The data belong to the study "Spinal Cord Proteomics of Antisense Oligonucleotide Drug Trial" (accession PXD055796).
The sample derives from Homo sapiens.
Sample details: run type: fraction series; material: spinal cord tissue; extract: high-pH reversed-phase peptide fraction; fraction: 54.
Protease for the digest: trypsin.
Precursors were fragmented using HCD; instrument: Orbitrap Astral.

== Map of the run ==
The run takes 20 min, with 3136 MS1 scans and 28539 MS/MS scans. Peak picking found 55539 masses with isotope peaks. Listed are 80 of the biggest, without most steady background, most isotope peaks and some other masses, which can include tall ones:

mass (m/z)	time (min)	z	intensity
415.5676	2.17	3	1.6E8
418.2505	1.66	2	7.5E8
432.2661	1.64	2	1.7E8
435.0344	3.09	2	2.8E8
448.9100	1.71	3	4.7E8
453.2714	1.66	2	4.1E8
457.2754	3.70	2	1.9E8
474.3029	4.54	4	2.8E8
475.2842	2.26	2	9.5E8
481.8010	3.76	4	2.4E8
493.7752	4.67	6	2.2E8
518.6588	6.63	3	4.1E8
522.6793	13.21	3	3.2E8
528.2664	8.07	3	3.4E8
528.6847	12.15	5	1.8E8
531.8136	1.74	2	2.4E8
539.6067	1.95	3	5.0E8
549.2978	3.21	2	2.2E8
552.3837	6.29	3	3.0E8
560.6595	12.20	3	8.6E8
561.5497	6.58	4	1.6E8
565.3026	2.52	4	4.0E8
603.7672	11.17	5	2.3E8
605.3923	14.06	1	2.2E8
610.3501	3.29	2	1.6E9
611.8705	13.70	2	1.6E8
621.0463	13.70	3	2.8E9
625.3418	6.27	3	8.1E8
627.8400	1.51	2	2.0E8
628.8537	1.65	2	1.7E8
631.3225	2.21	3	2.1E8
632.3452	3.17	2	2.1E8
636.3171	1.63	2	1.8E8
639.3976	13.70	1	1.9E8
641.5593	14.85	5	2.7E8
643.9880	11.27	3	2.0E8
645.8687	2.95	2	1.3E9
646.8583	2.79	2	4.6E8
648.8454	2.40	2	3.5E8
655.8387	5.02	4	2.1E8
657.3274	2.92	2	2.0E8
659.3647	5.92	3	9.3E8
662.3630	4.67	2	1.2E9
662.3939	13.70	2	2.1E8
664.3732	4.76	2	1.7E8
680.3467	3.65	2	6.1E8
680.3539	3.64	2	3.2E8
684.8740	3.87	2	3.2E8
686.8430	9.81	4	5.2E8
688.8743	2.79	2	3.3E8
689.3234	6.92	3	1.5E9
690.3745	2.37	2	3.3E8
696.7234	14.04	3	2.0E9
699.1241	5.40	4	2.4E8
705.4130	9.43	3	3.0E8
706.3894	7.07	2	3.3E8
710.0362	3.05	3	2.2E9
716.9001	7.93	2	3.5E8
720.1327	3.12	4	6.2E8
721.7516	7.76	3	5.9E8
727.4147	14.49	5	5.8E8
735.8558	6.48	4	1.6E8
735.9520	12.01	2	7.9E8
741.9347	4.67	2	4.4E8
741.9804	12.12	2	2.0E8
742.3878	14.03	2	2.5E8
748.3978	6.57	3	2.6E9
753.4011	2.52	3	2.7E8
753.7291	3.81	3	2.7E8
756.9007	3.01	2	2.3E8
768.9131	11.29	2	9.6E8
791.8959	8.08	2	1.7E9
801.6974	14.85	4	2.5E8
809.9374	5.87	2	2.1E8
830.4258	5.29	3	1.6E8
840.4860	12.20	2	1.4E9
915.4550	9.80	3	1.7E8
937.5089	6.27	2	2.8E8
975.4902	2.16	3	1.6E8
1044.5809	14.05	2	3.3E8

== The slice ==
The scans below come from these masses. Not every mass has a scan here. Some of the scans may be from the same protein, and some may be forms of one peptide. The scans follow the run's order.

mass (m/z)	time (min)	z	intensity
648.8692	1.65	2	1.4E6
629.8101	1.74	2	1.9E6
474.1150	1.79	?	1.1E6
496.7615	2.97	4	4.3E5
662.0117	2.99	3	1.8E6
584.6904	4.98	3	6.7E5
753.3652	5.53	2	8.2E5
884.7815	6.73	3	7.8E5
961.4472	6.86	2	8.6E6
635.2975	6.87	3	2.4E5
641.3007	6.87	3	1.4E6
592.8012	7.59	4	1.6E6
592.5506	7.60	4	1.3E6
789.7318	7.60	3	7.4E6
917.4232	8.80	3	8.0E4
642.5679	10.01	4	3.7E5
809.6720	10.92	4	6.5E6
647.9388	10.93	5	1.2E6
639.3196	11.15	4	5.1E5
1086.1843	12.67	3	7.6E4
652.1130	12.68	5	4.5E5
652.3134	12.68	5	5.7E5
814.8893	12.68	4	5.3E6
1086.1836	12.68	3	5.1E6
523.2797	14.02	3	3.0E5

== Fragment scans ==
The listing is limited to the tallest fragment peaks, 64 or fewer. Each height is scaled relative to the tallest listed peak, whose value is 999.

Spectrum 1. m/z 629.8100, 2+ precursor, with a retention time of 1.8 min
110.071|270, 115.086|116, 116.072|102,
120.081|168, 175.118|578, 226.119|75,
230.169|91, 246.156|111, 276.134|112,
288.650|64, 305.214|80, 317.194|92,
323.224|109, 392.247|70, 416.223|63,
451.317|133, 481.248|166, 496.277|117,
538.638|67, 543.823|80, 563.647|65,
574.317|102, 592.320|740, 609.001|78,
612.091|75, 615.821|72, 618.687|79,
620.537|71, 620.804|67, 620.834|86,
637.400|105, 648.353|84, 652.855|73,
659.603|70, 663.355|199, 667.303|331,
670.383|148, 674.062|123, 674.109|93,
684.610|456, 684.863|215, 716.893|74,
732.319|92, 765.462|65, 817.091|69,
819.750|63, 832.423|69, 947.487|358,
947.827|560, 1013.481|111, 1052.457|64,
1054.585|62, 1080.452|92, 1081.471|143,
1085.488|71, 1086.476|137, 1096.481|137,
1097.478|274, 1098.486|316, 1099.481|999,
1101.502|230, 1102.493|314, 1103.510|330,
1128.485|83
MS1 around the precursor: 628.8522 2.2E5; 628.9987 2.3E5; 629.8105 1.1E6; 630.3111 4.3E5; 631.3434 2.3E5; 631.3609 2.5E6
Interpreted peaks: 175.118 is y1; 246.156 is y2; 317.194 is y3; 592.320 is y5; 392.247 is b1; 667.303 is b3; 1013.481 is b6; 620.804 is parent-H2O++; 120.081 is imm(F); 305.214 is intact tag
Best hit: [TMTpro]-SC[Carbamidomethyl]DFQAAR
P(correct): 98%
Source protein: Protein 4.2 (EPB42, P16452)

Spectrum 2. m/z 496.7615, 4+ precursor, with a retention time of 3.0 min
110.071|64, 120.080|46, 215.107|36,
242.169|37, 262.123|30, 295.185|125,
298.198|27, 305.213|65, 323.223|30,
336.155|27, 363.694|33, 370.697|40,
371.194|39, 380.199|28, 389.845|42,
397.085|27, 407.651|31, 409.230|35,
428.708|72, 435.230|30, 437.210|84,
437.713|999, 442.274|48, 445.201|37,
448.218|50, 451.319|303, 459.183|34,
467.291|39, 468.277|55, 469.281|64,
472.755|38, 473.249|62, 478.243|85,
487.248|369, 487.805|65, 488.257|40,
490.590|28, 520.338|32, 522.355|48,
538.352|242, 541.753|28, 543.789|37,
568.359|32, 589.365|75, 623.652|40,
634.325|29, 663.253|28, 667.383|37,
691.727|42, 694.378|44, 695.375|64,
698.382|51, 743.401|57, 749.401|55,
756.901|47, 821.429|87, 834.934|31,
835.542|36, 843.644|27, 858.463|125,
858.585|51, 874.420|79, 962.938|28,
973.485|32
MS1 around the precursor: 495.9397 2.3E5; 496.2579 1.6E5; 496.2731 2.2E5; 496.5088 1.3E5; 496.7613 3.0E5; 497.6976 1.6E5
Interpreted peaks: 451.319 is y1; 538.352 is y2; 698.382 is y3; 442.274 is b1; 380.199 is b4++; 874.420 is b5; 437.713 is b5++; 973.485 is b6; 487.248 is b6++; 543.789 is b7++; 520.338 is y2-H2O; 371.194 is b4-H2O++; 428.708 is b5-H2O++; 478.243 is b6-H2O++; 110.071 is imm(H); 305.213 is intact tag
Best hit: [TMTpro]-HTDTDVLEAC[Carbamidomethyl]SK[TMTpro]
P(correct): 99%
Source protein: Cohesin subunit SA-2 (STAG2, Q8N3U4)

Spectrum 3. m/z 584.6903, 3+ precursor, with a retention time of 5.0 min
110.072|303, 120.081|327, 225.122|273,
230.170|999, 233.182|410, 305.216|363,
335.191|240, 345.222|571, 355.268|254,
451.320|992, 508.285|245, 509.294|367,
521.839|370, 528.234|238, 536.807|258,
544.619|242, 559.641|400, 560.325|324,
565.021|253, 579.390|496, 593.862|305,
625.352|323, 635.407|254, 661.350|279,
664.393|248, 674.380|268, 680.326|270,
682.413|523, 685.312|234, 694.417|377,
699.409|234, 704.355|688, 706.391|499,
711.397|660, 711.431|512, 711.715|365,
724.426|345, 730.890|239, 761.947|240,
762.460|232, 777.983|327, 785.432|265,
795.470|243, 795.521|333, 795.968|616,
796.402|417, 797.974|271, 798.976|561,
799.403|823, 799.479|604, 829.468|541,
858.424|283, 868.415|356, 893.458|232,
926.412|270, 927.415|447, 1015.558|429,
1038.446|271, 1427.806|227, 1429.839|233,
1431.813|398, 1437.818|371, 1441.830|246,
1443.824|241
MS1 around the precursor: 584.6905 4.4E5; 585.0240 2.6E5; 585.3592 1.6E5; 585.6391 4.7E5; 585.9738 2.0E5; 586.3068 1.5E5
Interpreted peaks: 451.320 is y1; 682.413 is y4; 829.468 is y5; 1015.558 is y6; 508.285 is y6++; 664.393 is y4-H2O; 120.081 is imm(F); 305.216 is intact tag
Best hit: [TMTpro]-K[TMTpro]WFSGSK[TMTpro]
P(correct): 90%
Source protein: Trafficking protein particle complex subunit 8 (TRAPPC8, Q9Y2L5)

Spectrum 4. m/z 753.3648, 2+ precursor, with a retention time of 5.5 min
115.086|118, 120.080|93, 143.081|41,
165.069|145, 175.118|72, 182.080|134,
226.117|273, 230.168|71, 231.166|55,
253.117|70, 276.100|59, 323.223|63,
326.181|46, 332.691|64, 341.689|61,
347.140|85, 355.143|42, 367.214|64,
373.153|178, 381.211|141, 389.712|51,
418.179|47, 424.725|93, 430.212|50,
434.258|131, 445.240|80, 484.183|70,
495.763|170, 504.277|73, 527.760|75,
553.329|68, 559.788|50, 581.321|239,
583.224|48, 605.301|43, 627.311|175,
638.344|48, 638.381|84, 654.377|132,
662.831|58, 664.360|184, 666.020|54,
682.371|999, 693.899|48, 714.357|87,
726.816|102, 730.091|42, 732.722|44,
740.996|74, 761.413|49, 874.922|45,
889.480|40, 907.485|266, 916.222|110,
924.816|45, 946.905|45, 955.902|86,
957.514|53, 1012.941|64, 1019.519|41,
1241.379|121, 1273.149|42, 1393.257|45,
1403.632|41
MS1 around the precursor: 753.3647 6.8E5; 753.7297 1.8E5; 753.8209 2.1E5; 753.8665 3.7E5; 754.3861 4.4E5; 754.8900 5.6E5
Interpreted peaks: none
Best hit: none found

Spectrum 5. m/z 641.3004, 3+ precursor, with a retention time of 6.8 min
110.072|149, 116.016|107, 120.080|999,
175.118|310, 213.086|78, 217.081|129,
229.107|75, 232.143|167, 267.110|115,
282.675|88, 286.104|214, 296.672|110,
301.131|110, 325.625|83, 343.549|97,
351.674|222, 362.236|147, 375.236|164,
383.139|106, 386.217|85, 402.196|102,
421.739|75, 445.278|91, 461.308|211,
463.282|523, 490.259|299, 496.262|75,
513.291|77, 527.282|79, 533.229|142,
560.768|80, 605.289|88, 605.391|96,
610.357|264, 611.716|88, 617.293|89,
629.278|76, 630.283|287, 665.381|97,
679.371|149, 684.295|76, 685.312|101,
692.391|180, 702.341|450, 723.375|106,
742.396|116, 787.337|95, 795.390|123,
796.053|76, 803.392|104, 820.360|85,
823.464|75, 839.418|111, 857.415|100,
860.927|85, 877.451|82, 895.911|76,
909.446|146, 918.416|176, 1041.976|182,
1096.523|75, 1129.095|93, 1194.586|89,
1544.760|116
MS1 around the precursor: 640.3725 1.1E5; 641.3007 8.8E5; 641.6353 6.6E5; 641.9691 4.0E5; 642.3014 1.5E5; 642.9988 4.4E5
Interpreted peaks: 175.118 is y1; 375.236 is y3; 490.259 is y4; 605.289 is y5; 702.341 is y6; 351.674 is y6++; 803.392 is y7; 402.196 is y7++; 918.416 is y8; 362.236 is b1; 463.282 is b2; 610.357 is b3; 857.415 is b5; 685.312 is y6-NH3; 445.278 is b2-H2O; 213.086 is int(PD); 217.081 is int(DT); 120.080 is imm(F)
Best hit: [TMTpro]-GTFC[Carbamidomethyl]SFDTPDDSIR
P(correct): 99%
Source protein: 4-aminobutyrate aminotransferase, mitochondrial (ABAT, P80404)

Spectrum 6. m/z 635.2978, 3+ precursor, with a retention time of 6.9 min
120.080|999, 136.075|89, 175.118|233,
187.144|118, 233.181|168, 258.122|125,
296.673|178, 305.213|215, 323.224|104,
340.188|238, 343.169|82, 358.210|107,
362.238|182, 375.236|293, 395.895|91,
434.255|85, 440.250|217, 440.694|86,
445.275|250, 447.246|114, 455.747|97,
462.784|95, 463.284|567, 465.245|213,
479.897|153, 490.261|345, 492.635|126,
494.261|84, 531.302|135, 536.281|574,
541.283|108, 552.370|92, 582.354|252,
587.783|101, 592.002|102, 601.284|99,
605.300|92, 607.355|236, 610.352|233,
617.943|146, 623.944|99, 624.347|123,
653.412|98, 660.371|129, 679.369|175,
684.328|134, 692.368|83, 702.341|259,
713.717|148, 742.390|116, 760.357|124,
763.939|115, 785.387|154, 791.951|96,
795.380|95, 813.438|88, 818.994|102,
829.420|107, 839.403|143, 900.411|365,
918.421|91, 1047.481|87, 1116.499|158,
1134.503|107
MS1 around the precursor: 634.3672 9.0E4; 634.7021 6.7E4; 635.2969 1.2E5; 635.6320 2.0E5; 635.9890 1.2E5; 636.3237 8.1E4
Compared with scan 5, the neutral mass is about 18.01 Da lighter. Shared peaks include that scan's b1, b2, b3, y1, y3, y4, y5 and y6. Moved by the same mass: scan 5's y7 to 785.387, y8 to 900.411.
Interpreted peaks: 175.118 is y1; 375.236 is y3; 490.261 is y4; 605.300 is y5; 702.341 is y6; 785.387 is y7; 900.411 is y8; 1047.481 is y9; 1134.503 is y10; 362.238 is b1; 463.284 is b2; 610.352 is b3; 358.210 is y3-NH3; 684.328 is y6-H2O; 1116.499 is y10-H2O; 445.275 is b2-H2O; 839.403 is b5-H2O; 582.354 is a3; 120.080 is imm(F); 305.213 is intact tag
Best hit: [TMTpro]-GTFC[Carbamidomethyl]SFDT[Dehydrated]PDDSIR
P(correct): 75%
Close rivals: [TMTpro]-GTFC[Carbamidomethyl]SFDTPD[Dehydrated]DSIR [5%]; something else [20%]
These differ only in where the modification sits.
Source protein: 4-aminobutyrate aminotransferase, mitochondrial (ABAT, P80404)

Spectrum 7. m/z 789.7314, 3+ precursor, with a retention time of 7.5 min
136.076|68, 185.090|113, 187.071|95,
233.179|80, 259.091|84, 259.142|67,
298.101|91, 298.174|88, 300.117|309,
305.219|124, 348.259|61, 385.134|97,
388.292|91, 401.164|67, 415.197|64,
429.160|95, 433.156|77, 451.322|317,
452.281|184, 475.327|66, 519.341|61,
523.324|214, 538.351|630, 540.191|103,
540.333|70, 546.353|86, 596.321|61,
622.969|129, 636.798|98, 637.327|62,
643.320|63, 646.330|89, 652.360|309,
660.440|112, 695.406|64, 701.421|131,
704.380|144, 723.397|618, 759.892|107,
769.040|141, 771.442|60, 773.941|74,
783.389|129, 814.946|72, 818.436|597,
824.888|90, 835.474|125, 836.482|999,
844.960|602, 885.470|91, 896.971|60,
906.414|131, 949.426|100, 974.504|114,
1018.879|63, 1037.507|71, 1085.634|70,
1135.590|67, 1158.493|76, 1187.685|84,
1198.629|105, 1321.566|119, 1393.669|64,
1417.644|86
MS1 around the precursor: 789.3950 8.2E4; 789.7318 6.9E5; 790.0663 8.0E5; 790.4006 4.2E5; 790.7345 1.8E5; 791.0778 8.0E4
Interpreted peaks: 451.322 is y1; 538.351 is y2; 701.421 is y3; 974.504 is y6; 452.281 is b1; 523.324 is b2; 652.360 is b3; 723.397 is b4; 836.482 is b5; 1135.590 is b8; 1393.669 is b10; 695.406 is a4; 298.174 is int(LPS); 300.117 is int(PSD); 429.160 is int(PSDE); 136.076 is imm(Y)
Best hit: [TMTpro]-FAEALPSDEEGESYSK[TMTpro]
P(correct): 99%
Source protein: Proenkephalin-A (PENK, P01210)

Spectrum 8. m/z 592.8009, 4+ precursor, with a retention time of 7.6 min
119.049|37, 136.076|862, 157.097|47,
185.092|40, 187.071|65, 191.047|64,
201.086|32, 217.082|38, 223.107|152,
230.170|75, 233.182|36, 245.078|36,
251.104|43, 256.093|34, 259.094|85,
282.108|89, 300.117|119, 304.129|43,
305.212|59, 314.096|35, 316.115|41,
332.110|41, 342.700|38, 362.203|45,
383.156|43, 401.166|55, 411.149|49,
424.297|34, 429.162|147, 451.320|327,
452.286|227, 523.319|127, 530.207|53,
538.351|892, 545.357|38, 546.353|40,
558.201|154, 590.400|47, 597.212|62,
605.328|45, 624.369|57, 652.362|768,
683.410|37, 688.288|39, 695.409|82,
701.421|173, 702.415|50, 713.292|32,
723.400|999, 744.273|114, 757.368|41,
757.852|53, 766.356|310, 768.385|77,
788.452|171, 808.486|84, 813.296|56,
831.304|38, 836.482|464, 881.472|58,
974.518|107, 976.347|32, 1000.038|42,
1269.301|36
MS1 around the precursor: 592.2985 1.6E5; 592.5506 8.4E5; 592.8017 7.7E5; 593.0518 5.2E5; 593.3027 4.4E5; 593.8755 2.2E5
Interpreted peaks: 451.320 is y1; 538.351 is y2; 701.421 is y3; 788.452 is y4; 974.518 is y6; 766.356 is y11++; 452.286 is b1; 523.319 is b2; 652.362 is b3; 723.400 is b4; 836.482 is b5; 683.410 is y3-H2O; 342.700 is y3-NH3++; 757.852 is y11-NH3++; 624.369 is a3; 695.409 is a4; 808.486 is a5; 157.097 is int(PS-CO); 185.092 is int(PS); 187.071 is int(EG); 201.086 is int(AE); 217.082 is int(ES); 223.107 is int(SY-CO); 245.078 is int(DE); 251.104 is int(SY); 259.094 is int(EE); 282.108 is int(PSD-H2O); 300.117 is int(PSD); 314.096 is int(SDE-H2O); 316.115 is int(EEG); 332.110 is int(SDE); 429.162 is int(PSDE); 558.201 is int(PSDEE); 136.076 is imm(Y); 305.212 is intact tag
Best hit: [TMTpro]-FAEALPSDEEGESYSK[TMTpro] picked at isotope +1
P(correct): 99%
Source protein: Proenkephalin-A (PENK, P01210)

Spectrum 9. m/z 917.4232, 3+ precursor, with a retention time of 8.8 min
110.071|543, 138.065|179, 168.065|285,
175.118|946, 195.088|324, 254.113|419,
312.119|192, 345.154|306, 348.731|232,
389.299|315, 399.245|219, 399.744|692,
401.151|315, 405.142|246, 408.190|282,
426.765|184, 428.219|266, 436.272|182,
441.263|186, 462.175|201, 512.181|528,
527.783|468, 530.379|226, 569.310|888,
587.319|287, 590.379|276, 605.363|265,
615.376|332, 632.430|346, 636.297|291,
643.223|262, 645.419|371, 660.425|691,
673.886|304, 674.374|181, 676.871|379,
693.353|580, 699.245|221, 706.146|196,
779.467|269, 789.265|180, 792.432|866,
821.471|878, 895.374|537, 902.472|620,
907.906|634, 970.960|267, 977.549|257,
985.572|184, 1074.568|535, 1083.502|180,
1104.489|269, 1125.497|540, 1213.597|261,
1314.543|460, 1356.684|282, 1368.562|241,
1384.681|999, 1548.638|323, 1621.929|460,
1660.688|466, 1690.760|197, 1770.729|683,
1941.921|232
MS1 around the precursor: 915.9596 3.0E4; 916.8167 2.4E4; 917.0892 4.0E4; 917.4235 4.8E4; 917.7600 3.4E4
Interpreted peaks: 175.118 is y1; 693.353 is y5; 792.432 is y6; 1314.543 is y10; 1548.638 is y12; 660.425 is b3; 399.245 is b4++; 1368.562 is y11-NH3; 1660.688 is y13-NH3; 779.467 is b4-H2O; 527.783 is b6-H2O++; 632.430 is a3; 405.142 is int(M[Oxidation]QE); 110.071 is imm(H); 399.744 is b4++ M+1
Best hit: [TMTpro]-LIEHM[Oxidation]QEYAC[Carbamidomethyl]SC[Carbamidomethyl]DVEEIFR picked at isotope +1
P(correct): 80%
Close rivals: something else [20%]
Source protein: Caspase-1 (CASP1, P29466), if the peptide is right

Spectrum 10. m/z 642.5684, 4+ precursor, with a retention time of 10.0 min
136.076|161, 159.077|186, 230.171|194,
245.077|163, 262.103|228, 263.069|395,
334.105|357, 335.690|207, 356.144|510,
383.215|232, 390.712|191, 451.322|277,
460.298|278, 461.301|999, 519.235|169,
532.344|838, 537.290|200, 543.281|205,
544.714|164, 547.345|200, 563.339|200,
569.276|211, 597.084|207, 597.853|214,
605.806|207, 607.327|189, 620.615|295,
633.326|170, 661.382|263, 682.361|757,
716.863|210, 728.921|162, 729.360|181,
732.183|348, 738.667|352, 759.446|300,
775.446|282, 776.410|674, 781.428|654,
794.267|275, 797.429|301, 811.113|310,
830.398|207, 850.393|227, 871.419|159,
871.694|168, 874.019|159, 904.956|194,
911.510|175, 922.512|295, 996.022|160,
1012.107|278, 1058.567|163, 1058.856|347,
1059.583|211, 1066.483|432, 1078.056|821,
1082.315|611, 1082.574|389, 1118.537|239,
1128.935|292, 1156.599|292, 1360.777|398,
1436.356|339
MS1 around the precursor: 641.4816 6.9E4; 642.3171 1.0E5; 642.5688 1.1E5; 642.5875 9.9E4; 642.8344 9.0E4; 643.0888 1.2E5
Interpreted peaks: 383.215 is y3; 569.276 is y5; 682.361 is y6; 781.428 is y7; 461.301 is b2; 532.344 is b3; 661.382 is b4; 776.410 is b5; 1082.574 is y9-H2O; 334.105 is int(DM[Oxidation]A); 136.076 is imm(Y)
Best hit: [TMTpro]-VGAEDADGIDM[Oxidation]AYRVLADHAR picked at isotope +2
P(correct): 85%
Close rivals: something else [15%]
Source protein: Alanine--tRNA ligase, cytoplasmic (AARS1, P49588)

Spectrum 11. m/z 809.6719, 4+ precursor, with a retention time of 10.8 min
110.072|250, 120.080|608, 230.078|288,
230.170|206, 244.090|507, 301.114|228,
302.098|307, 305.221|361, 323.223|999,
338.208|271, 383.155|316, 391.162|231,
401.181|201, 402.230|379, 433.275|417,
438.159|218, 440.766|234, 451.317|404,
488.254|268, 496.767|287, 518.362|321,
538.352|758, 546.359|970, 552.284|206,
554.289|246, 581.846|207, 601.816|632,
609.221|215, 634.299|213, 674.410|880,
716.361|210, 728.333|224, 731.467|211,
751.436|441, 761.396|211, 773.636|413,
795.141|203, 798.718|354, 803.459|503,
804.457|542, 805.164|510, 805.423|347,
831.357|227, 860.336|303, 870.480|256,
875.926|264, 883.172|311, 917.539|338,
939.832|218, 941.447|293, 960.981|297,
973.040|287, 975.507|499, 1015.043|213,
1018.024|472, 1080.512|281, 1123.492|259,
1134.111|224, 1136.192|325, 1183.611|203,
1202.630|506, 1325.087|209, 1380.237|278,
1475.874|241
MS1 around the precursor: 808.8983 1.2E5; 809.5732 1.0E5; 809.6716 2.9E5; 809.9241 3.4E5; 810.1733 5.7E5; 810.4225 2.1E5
Interpreted peaks: 451.317 is y1; 538.352 is y2; 338.208 is y3++; 804.457 is y4; 917.539 is y5; 761.396 is y10++; 875.926 is y12++; 960.981 is y14++; 433.275 is b2; 546.359 is b3; 674.410 is b4; 803.459 is b5; 975.507 is b7; 1202.630 is b9; 518.362 is a3; 805.164 is parent-H2O++++; 805.423 is parent-NH3++++; 301.114 is int(GDQ); 302.098 is int(EGD); 391.162 is int(DFQ); 110.072 is imm(H); 120.080 is imm(F)
Best hit: [TMTpro]-AGLQEGDQVLAVNDVDFQDIEHSK[TMTpro]
P(correct): 99%
Source protein: PDZ domain-containing protein 11 (PDZD11, Q5EBL8)

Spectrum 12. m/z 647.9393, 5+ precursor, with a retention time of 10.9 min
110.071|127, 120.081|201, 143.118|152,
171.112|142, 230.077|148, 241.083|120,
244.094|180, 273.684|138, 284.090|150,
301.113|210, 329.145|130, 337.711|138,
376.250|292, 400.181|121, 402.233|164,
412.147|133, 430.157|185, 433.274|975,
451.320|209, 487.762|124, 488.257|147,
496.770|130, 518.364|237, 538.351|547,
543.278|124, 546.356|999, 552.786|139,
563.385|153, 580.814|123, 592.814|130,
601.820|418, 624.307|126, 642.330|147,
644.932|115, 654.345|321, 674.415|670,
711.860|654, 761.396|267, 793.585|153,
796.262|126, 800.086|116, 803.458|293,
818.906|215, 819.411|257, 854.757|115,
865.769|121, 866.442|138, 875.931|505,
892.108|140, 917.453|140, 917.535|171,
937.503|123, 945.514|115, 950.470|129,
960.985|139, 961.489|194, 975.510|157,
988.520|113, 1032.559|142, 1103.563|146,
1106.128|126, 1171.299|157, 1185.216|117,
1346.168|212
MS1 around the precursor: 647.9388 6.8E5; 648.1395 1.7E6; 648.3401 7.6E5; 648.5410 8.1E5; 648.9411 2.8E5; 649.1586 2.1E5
Same neutral mass as scan 11, at another charge and at about the same time. Shared peaks include scan 11's b5, b7, y1, y2, y5, y10++, y12++ and y14++.
Interpreted peaks: 451.320 is y1; 538.351 is y2; 917.535 is y5; 1032.559 is y6; 580.814 is y7++; 654.345 is y8++; 711.860 is y9++; 761.396 is y10++; 818.906 is y11++; 875.931 is y12++; 960.985 is y14++; 854.757 is y20+++; 376.250 is b1; 433.274 is b2; 546.356 is b3; 674.415 is b4; 803.458 is b5; 975.510 is b7; 1103.563 is b8; 518.364 is a3; 143.118 is int(GL-CO); 171.112 is int(GL); 230.077 is int(ND); 244.094 is int(DQ); 301.113 is int(GDQ); 329.145 is int(VND); 400.181 is int(GDQV); 430.157 is int(QEGD); 110.071 is imm(H); 120.081 is imm(F); 819.411 is y11++ M+1; 961.489 is y14++ M+1
Best hit: [TMTpro]-AGLQEGDQVLAVNDVDFQDIEHSK[TMTpro]
P(correct): 99%
Source protein: PDZ domain-containing protein 11 (PDZD11, Q5EBL8)

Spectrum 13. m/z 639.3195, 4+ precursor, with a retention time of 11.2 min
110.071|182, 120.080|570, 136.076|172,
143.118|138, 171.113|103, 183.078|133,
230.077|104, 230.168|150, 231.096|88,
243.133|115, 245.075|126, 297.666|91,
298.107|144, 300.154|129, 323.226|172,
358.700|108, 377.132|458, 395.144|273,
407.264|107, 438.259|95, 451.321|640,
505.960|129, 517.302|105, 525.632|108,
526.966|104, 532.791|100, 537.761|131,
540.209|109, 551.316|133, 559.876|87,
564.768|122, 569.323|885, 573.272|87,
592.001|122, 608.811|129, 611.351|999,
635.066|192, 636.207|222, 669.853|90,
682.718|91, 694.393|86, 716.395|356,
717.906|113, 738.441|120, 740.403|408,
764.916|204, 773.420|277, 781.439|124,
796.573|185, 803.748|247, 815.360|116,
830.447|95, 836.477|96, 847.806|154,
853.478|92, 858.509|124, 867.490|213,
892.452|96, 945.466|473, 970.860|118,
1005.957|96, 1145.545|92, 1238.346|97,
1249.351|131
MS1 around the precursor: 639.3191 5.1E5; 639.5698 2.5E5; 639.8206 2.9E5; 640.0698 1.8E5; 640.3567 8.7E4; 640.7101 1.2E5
Interpreted peaks: 451.321 is y1; 611.351 is y2; 853.478 is y4; 669.853 is y9++; 569.323 is b2; 716.395 is b3; 773.420 is b4; 830.447 is b5; 945.466 is b6; 1145.545 is b8; 297.666 is y2-NH3++; 551.316 is b2-H2O; 635.066 is parent-NH3++++; 143.118 is int(GL-CO); 171.113 is int(GL); 230.077 is int(GGD); 243.133 is int(LE); 245.075 is int(DE); 300.154 is int(GLE); 120.080 is imm(F); 136.076 is imm(Y)
Best hit: [TMTpro]-TYFGGDEAAGLEADLEC[Carbamidomethyl]K[TMTpro]
P(correct): 99%
Source protein: Alanine--tRNA ligase, cytoplasmic (AARS1, P49588)

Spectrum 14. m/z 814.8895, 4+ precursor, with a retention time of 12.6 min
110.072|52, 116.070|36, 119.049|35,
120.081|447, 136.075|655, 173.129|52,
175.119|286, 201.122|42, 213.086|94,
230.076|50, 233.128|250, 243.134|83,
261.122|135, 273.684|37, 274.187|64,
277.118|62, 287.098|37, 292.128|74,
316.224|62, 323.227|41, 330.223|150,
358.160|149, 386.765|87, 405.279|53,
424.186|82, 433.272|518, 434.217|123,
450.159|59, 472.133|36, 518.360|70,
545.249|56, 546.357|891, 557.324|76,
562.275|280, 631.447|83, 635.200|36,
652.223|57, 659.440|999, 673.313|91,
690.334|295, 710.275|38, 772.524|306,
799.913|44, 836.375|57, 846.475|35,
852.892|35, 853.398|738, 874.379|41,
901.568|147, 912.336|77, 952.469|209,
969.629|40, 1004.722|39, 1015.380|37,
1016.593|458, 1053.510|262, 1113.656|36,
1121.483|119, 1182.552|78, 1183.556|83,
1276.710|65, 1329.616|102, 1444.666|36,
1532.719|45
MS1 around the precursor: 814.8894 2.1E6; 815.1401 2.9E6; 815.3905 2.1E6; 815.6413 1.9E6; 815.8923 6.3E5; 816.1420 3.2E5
Interpreted peaks: 175.119 is y1; 274.187 is y2; 434.217 is y3; 562.275 is y4; 690.334 is y5; 853.398 is y6; 952.469 is y7; 1053.510 is y8; 1182.552 is y9; 1329.616 is y10; 433.272 is b1; 546.357 is b2; 659.440 is b3; 772.524 is b4; 901.568 is b5; 1016.593 is b6; 1113.656 is b7; 1276.710 is b8; 545.249 is y4-NH3; 673.313 is y5-NH3; 836.375 is y6-NH3; 405.279 is a1; 518.360 is a2; 631.447 is a3; 173.129 is int(TV-CO); 201.122 is int(TV); 213.086 is int(DP); 230.076 is int(ND); 233.128 is int(PY-CO); 243.134 is int(IE); 261.122 is int(PY); 277.118 is int(FE); 287.098 is int(GND); 292.128 is int(YQ); 358.160 is int(IED); 424.186 is int(PYY); 450.159 is int(YGND); 710.275 is int(PYYGND); 120.081 is imm(F); 136.075 is imm(Y); 1183.556 is y9 M+1
Best hit: [TMTpro]-QLIIEDPYYGNDSDFETVYQQC[Carbamidomethyl]VR
P(correct): 99%
Source protein: Low molecular weight phosphotyrosine protein phosphatase (ACP1, P24666)

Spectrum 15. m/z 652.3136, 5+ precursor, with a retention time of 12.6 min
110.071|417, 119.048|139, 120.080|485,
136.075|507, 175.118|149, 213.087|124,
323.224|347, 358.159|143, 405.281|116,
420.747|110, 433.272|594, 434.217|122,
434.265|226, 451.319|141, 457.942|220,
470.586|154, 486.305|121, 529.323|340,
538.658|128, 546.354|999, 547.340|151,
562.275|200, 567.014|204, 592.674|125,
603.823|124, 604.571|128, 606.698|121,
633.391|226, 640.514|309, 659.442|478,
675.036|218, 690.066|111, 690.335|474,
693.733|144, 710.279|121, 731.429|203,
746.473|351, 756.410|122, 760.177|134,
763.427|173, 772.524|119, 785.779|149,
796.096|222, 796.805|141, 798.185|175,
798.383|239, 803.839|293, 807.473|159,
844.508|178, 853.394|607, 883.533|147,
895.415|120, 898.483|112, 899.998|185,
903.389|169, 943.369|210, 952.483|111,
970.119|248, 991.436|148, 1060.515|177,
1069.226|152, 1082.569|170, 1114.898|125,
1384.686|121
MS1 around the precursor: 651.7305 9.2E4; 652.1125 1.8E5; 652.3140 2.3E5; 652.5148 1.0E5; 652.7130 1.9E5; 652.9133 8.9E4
Interpreted peaks: 175.118 is y1; 434.217 is y3; 562.275 is y4; 690.335 is y5; 853.394 is y6; 433.272 is b1; 546.354 is b2; 659.442 is b3; 772.524 is b4; 529.323 is b2-NH3; 405.281 is a1; 358.159 is int(IED); 710.279 is int(PYYGND); 120.080 is imm(F); 136.075 is imm(Y)
Best hit: [TMTpro]-QLIIEDPYYGNDSDFETVYQQC[Carbamidomethyl]VR picked at isotope +1
P(correct): 90%
Source protein: Low molecular weight phosphotyrosine protein phosphatase (ACP1, P24666)

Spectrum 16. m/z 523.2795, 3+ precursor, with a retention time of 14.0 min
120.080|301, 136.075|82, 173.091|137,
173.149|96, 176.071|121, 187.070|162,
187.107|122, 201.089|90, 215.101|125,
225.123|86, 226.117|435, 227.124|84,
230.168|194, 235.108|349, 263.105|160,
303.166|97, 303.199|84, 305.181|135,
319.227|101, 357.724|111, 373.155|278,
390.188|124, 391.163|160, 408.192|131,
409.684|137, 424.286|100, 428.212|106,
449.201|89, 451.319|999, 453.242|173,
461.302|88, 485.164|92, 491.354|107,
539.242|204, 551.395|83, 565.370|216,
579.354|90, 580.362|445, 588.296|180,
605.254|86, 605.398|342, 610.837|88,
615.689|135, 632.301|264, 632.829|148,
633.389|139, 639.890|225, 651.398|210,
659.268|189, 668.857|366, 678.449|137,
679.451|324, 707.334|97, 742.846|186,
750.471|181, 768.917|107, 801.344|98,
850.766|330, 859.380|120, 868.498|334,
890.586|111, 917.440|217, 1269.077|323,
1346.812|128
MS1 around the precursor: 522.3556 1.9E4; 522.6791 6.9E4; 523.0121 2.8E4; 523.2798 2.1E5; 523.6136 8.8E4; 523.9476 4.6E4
Interpreted peaks: 451.319 is y1; 580.362 is y2; 651.398 is y3; 750.471 is y4; 263.105 is b2; 391.163 is b3; 632.301 is b5; 917.440 is b8; 633.389 is y3-H2O; 373.155 is b3-H2O; 801.344 is b7-NH3; 235.108 is a2; 428.212 is int(QLAD); 120.080 is imm(F)
Best hit: DFQQLADVAEK[TMTpro]
P(correct): 99%
Source protein: Maturin (MTURN, Q8N3F0)

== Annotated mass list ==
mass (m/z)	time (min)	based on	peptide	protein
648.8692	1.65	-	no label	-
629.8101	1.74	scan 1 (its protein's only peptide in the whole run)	[TMTpro]-SC[Carbamidomethyl]DFQAAR	EPB42 (rests on one peptide)
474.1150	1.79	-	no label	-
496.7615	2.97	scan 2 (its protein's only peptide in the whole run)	[TMTpro]-HTDTDVLEAC[Carbamidomethyl]SK[TMTpro]	STAG2 (rests on one peptide)
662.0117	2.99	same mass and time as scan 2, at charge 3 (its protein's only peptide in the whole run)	[TMTpro]-HTDTDVLEAC[Carbamidomethyl]SK[TMTpro]	STAG2 (rests on one peptide)
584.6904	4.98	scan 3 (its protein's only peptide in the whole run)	[TMTpro]-K[TMTpro]WFSGSK[TMTpro]	TRAPPC8 (rests on one peptide)
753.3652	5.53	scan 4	no label	-
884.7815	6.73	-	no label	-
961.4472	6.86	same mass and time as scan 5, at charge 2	[TMTpro]-GTFC[Carbamidomethyl]SFDTPDDSIR	ABAT
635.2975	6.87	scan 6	[TMTpro]-GTFC[Carbamidomethyl]SFDT[Dehydrated]PDDSIR (site uncertain)	ABAT
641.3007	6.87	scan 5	[TMTpro]-GTFC[Carbamidomethyl]SFDTPDDSIR	ABAT
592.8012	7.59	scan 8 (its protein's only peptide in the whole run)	[TMTpro]-FAEALPSDEEGESYSK[TMTpro] picked at isotope +1	PENK (rests on one peptide)
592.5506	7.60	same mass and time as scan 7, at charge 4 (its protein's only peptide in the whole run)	[TMTpro]-FAEALPSDEEGESYSK[TMTpro]	PENK (rests on one peptide)
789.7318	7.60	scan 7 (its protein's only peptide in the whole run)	[TMTpro]-FAEALPSDEEGESYSK[TMTpro]	PENK (rests on one peptide)
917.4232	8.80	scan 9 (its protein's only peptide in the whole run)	[TMTpro]-LIEHM[Oxidation]QEYAC[Carbamidomethyl]SC[Carbamidomethyl]DVEEIFR picked at isotope +1 (uncertain)	CASP1, if the peptide is right (rests on one peptide)
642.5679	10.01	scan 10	[TMTpro]-VGAEDADGIDM[Oxidation]AYRVLADHAR picked at isotope +2	AARS1
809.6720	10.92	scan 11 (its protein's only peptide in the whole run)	[TMTpro]-AGLQEGDQVLAVNDVDFQDIEHSK[TMTpro]	PDZD11 (rests on one peptide)
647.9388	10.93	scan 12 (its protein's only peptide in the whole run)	[TMTpro]-AGLQEGDQVLAVNDVDFQDIEHSK[TMTpro]	PDZD11 (rests on one peptide)
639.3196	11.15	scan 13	[TMTpro]-TYFGGDEAAGLEADLEC[Carbamidomethyl]K[TMTpro]	AARS1
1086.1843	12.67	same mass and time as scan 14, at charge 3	[TMTpro]-QLIIEDPYYGNDSDFETVYQQC[Carbamidomethyl]VR	ACP1
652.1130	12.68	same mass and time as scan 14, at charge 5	[TMTpro]-QLIIEDPYYGNDSDFETVYQQC[Carbamidomethyl]VR	ACP1
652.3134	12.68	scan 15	[TMTpro]-QLIIEDPYYGNDSDFETVYQQC[Carbamidomethyl]VR picked at isotope +1	ACP1
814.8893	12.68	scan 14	[TMTpro]-QLIIEDPYYGNDSDFETVYQQC[Carbamidomethyl]VR	ACP1
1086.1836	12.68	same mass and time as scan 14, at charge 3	[TMTpro]-QLIIEDPYYGNDSDFETVYQQC[Carbamidomethyl]VR	ACP1
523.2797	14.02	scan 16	DFQQLADVAEK[TMTpro]	MTURN

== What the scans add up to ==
- Scans 10 and 13: 2 peptides of Alanine--tRNA ligase, cytoplasmic (AARS1, P49588). These scans cover residues 136-153 and 283-303 of its 968 residues.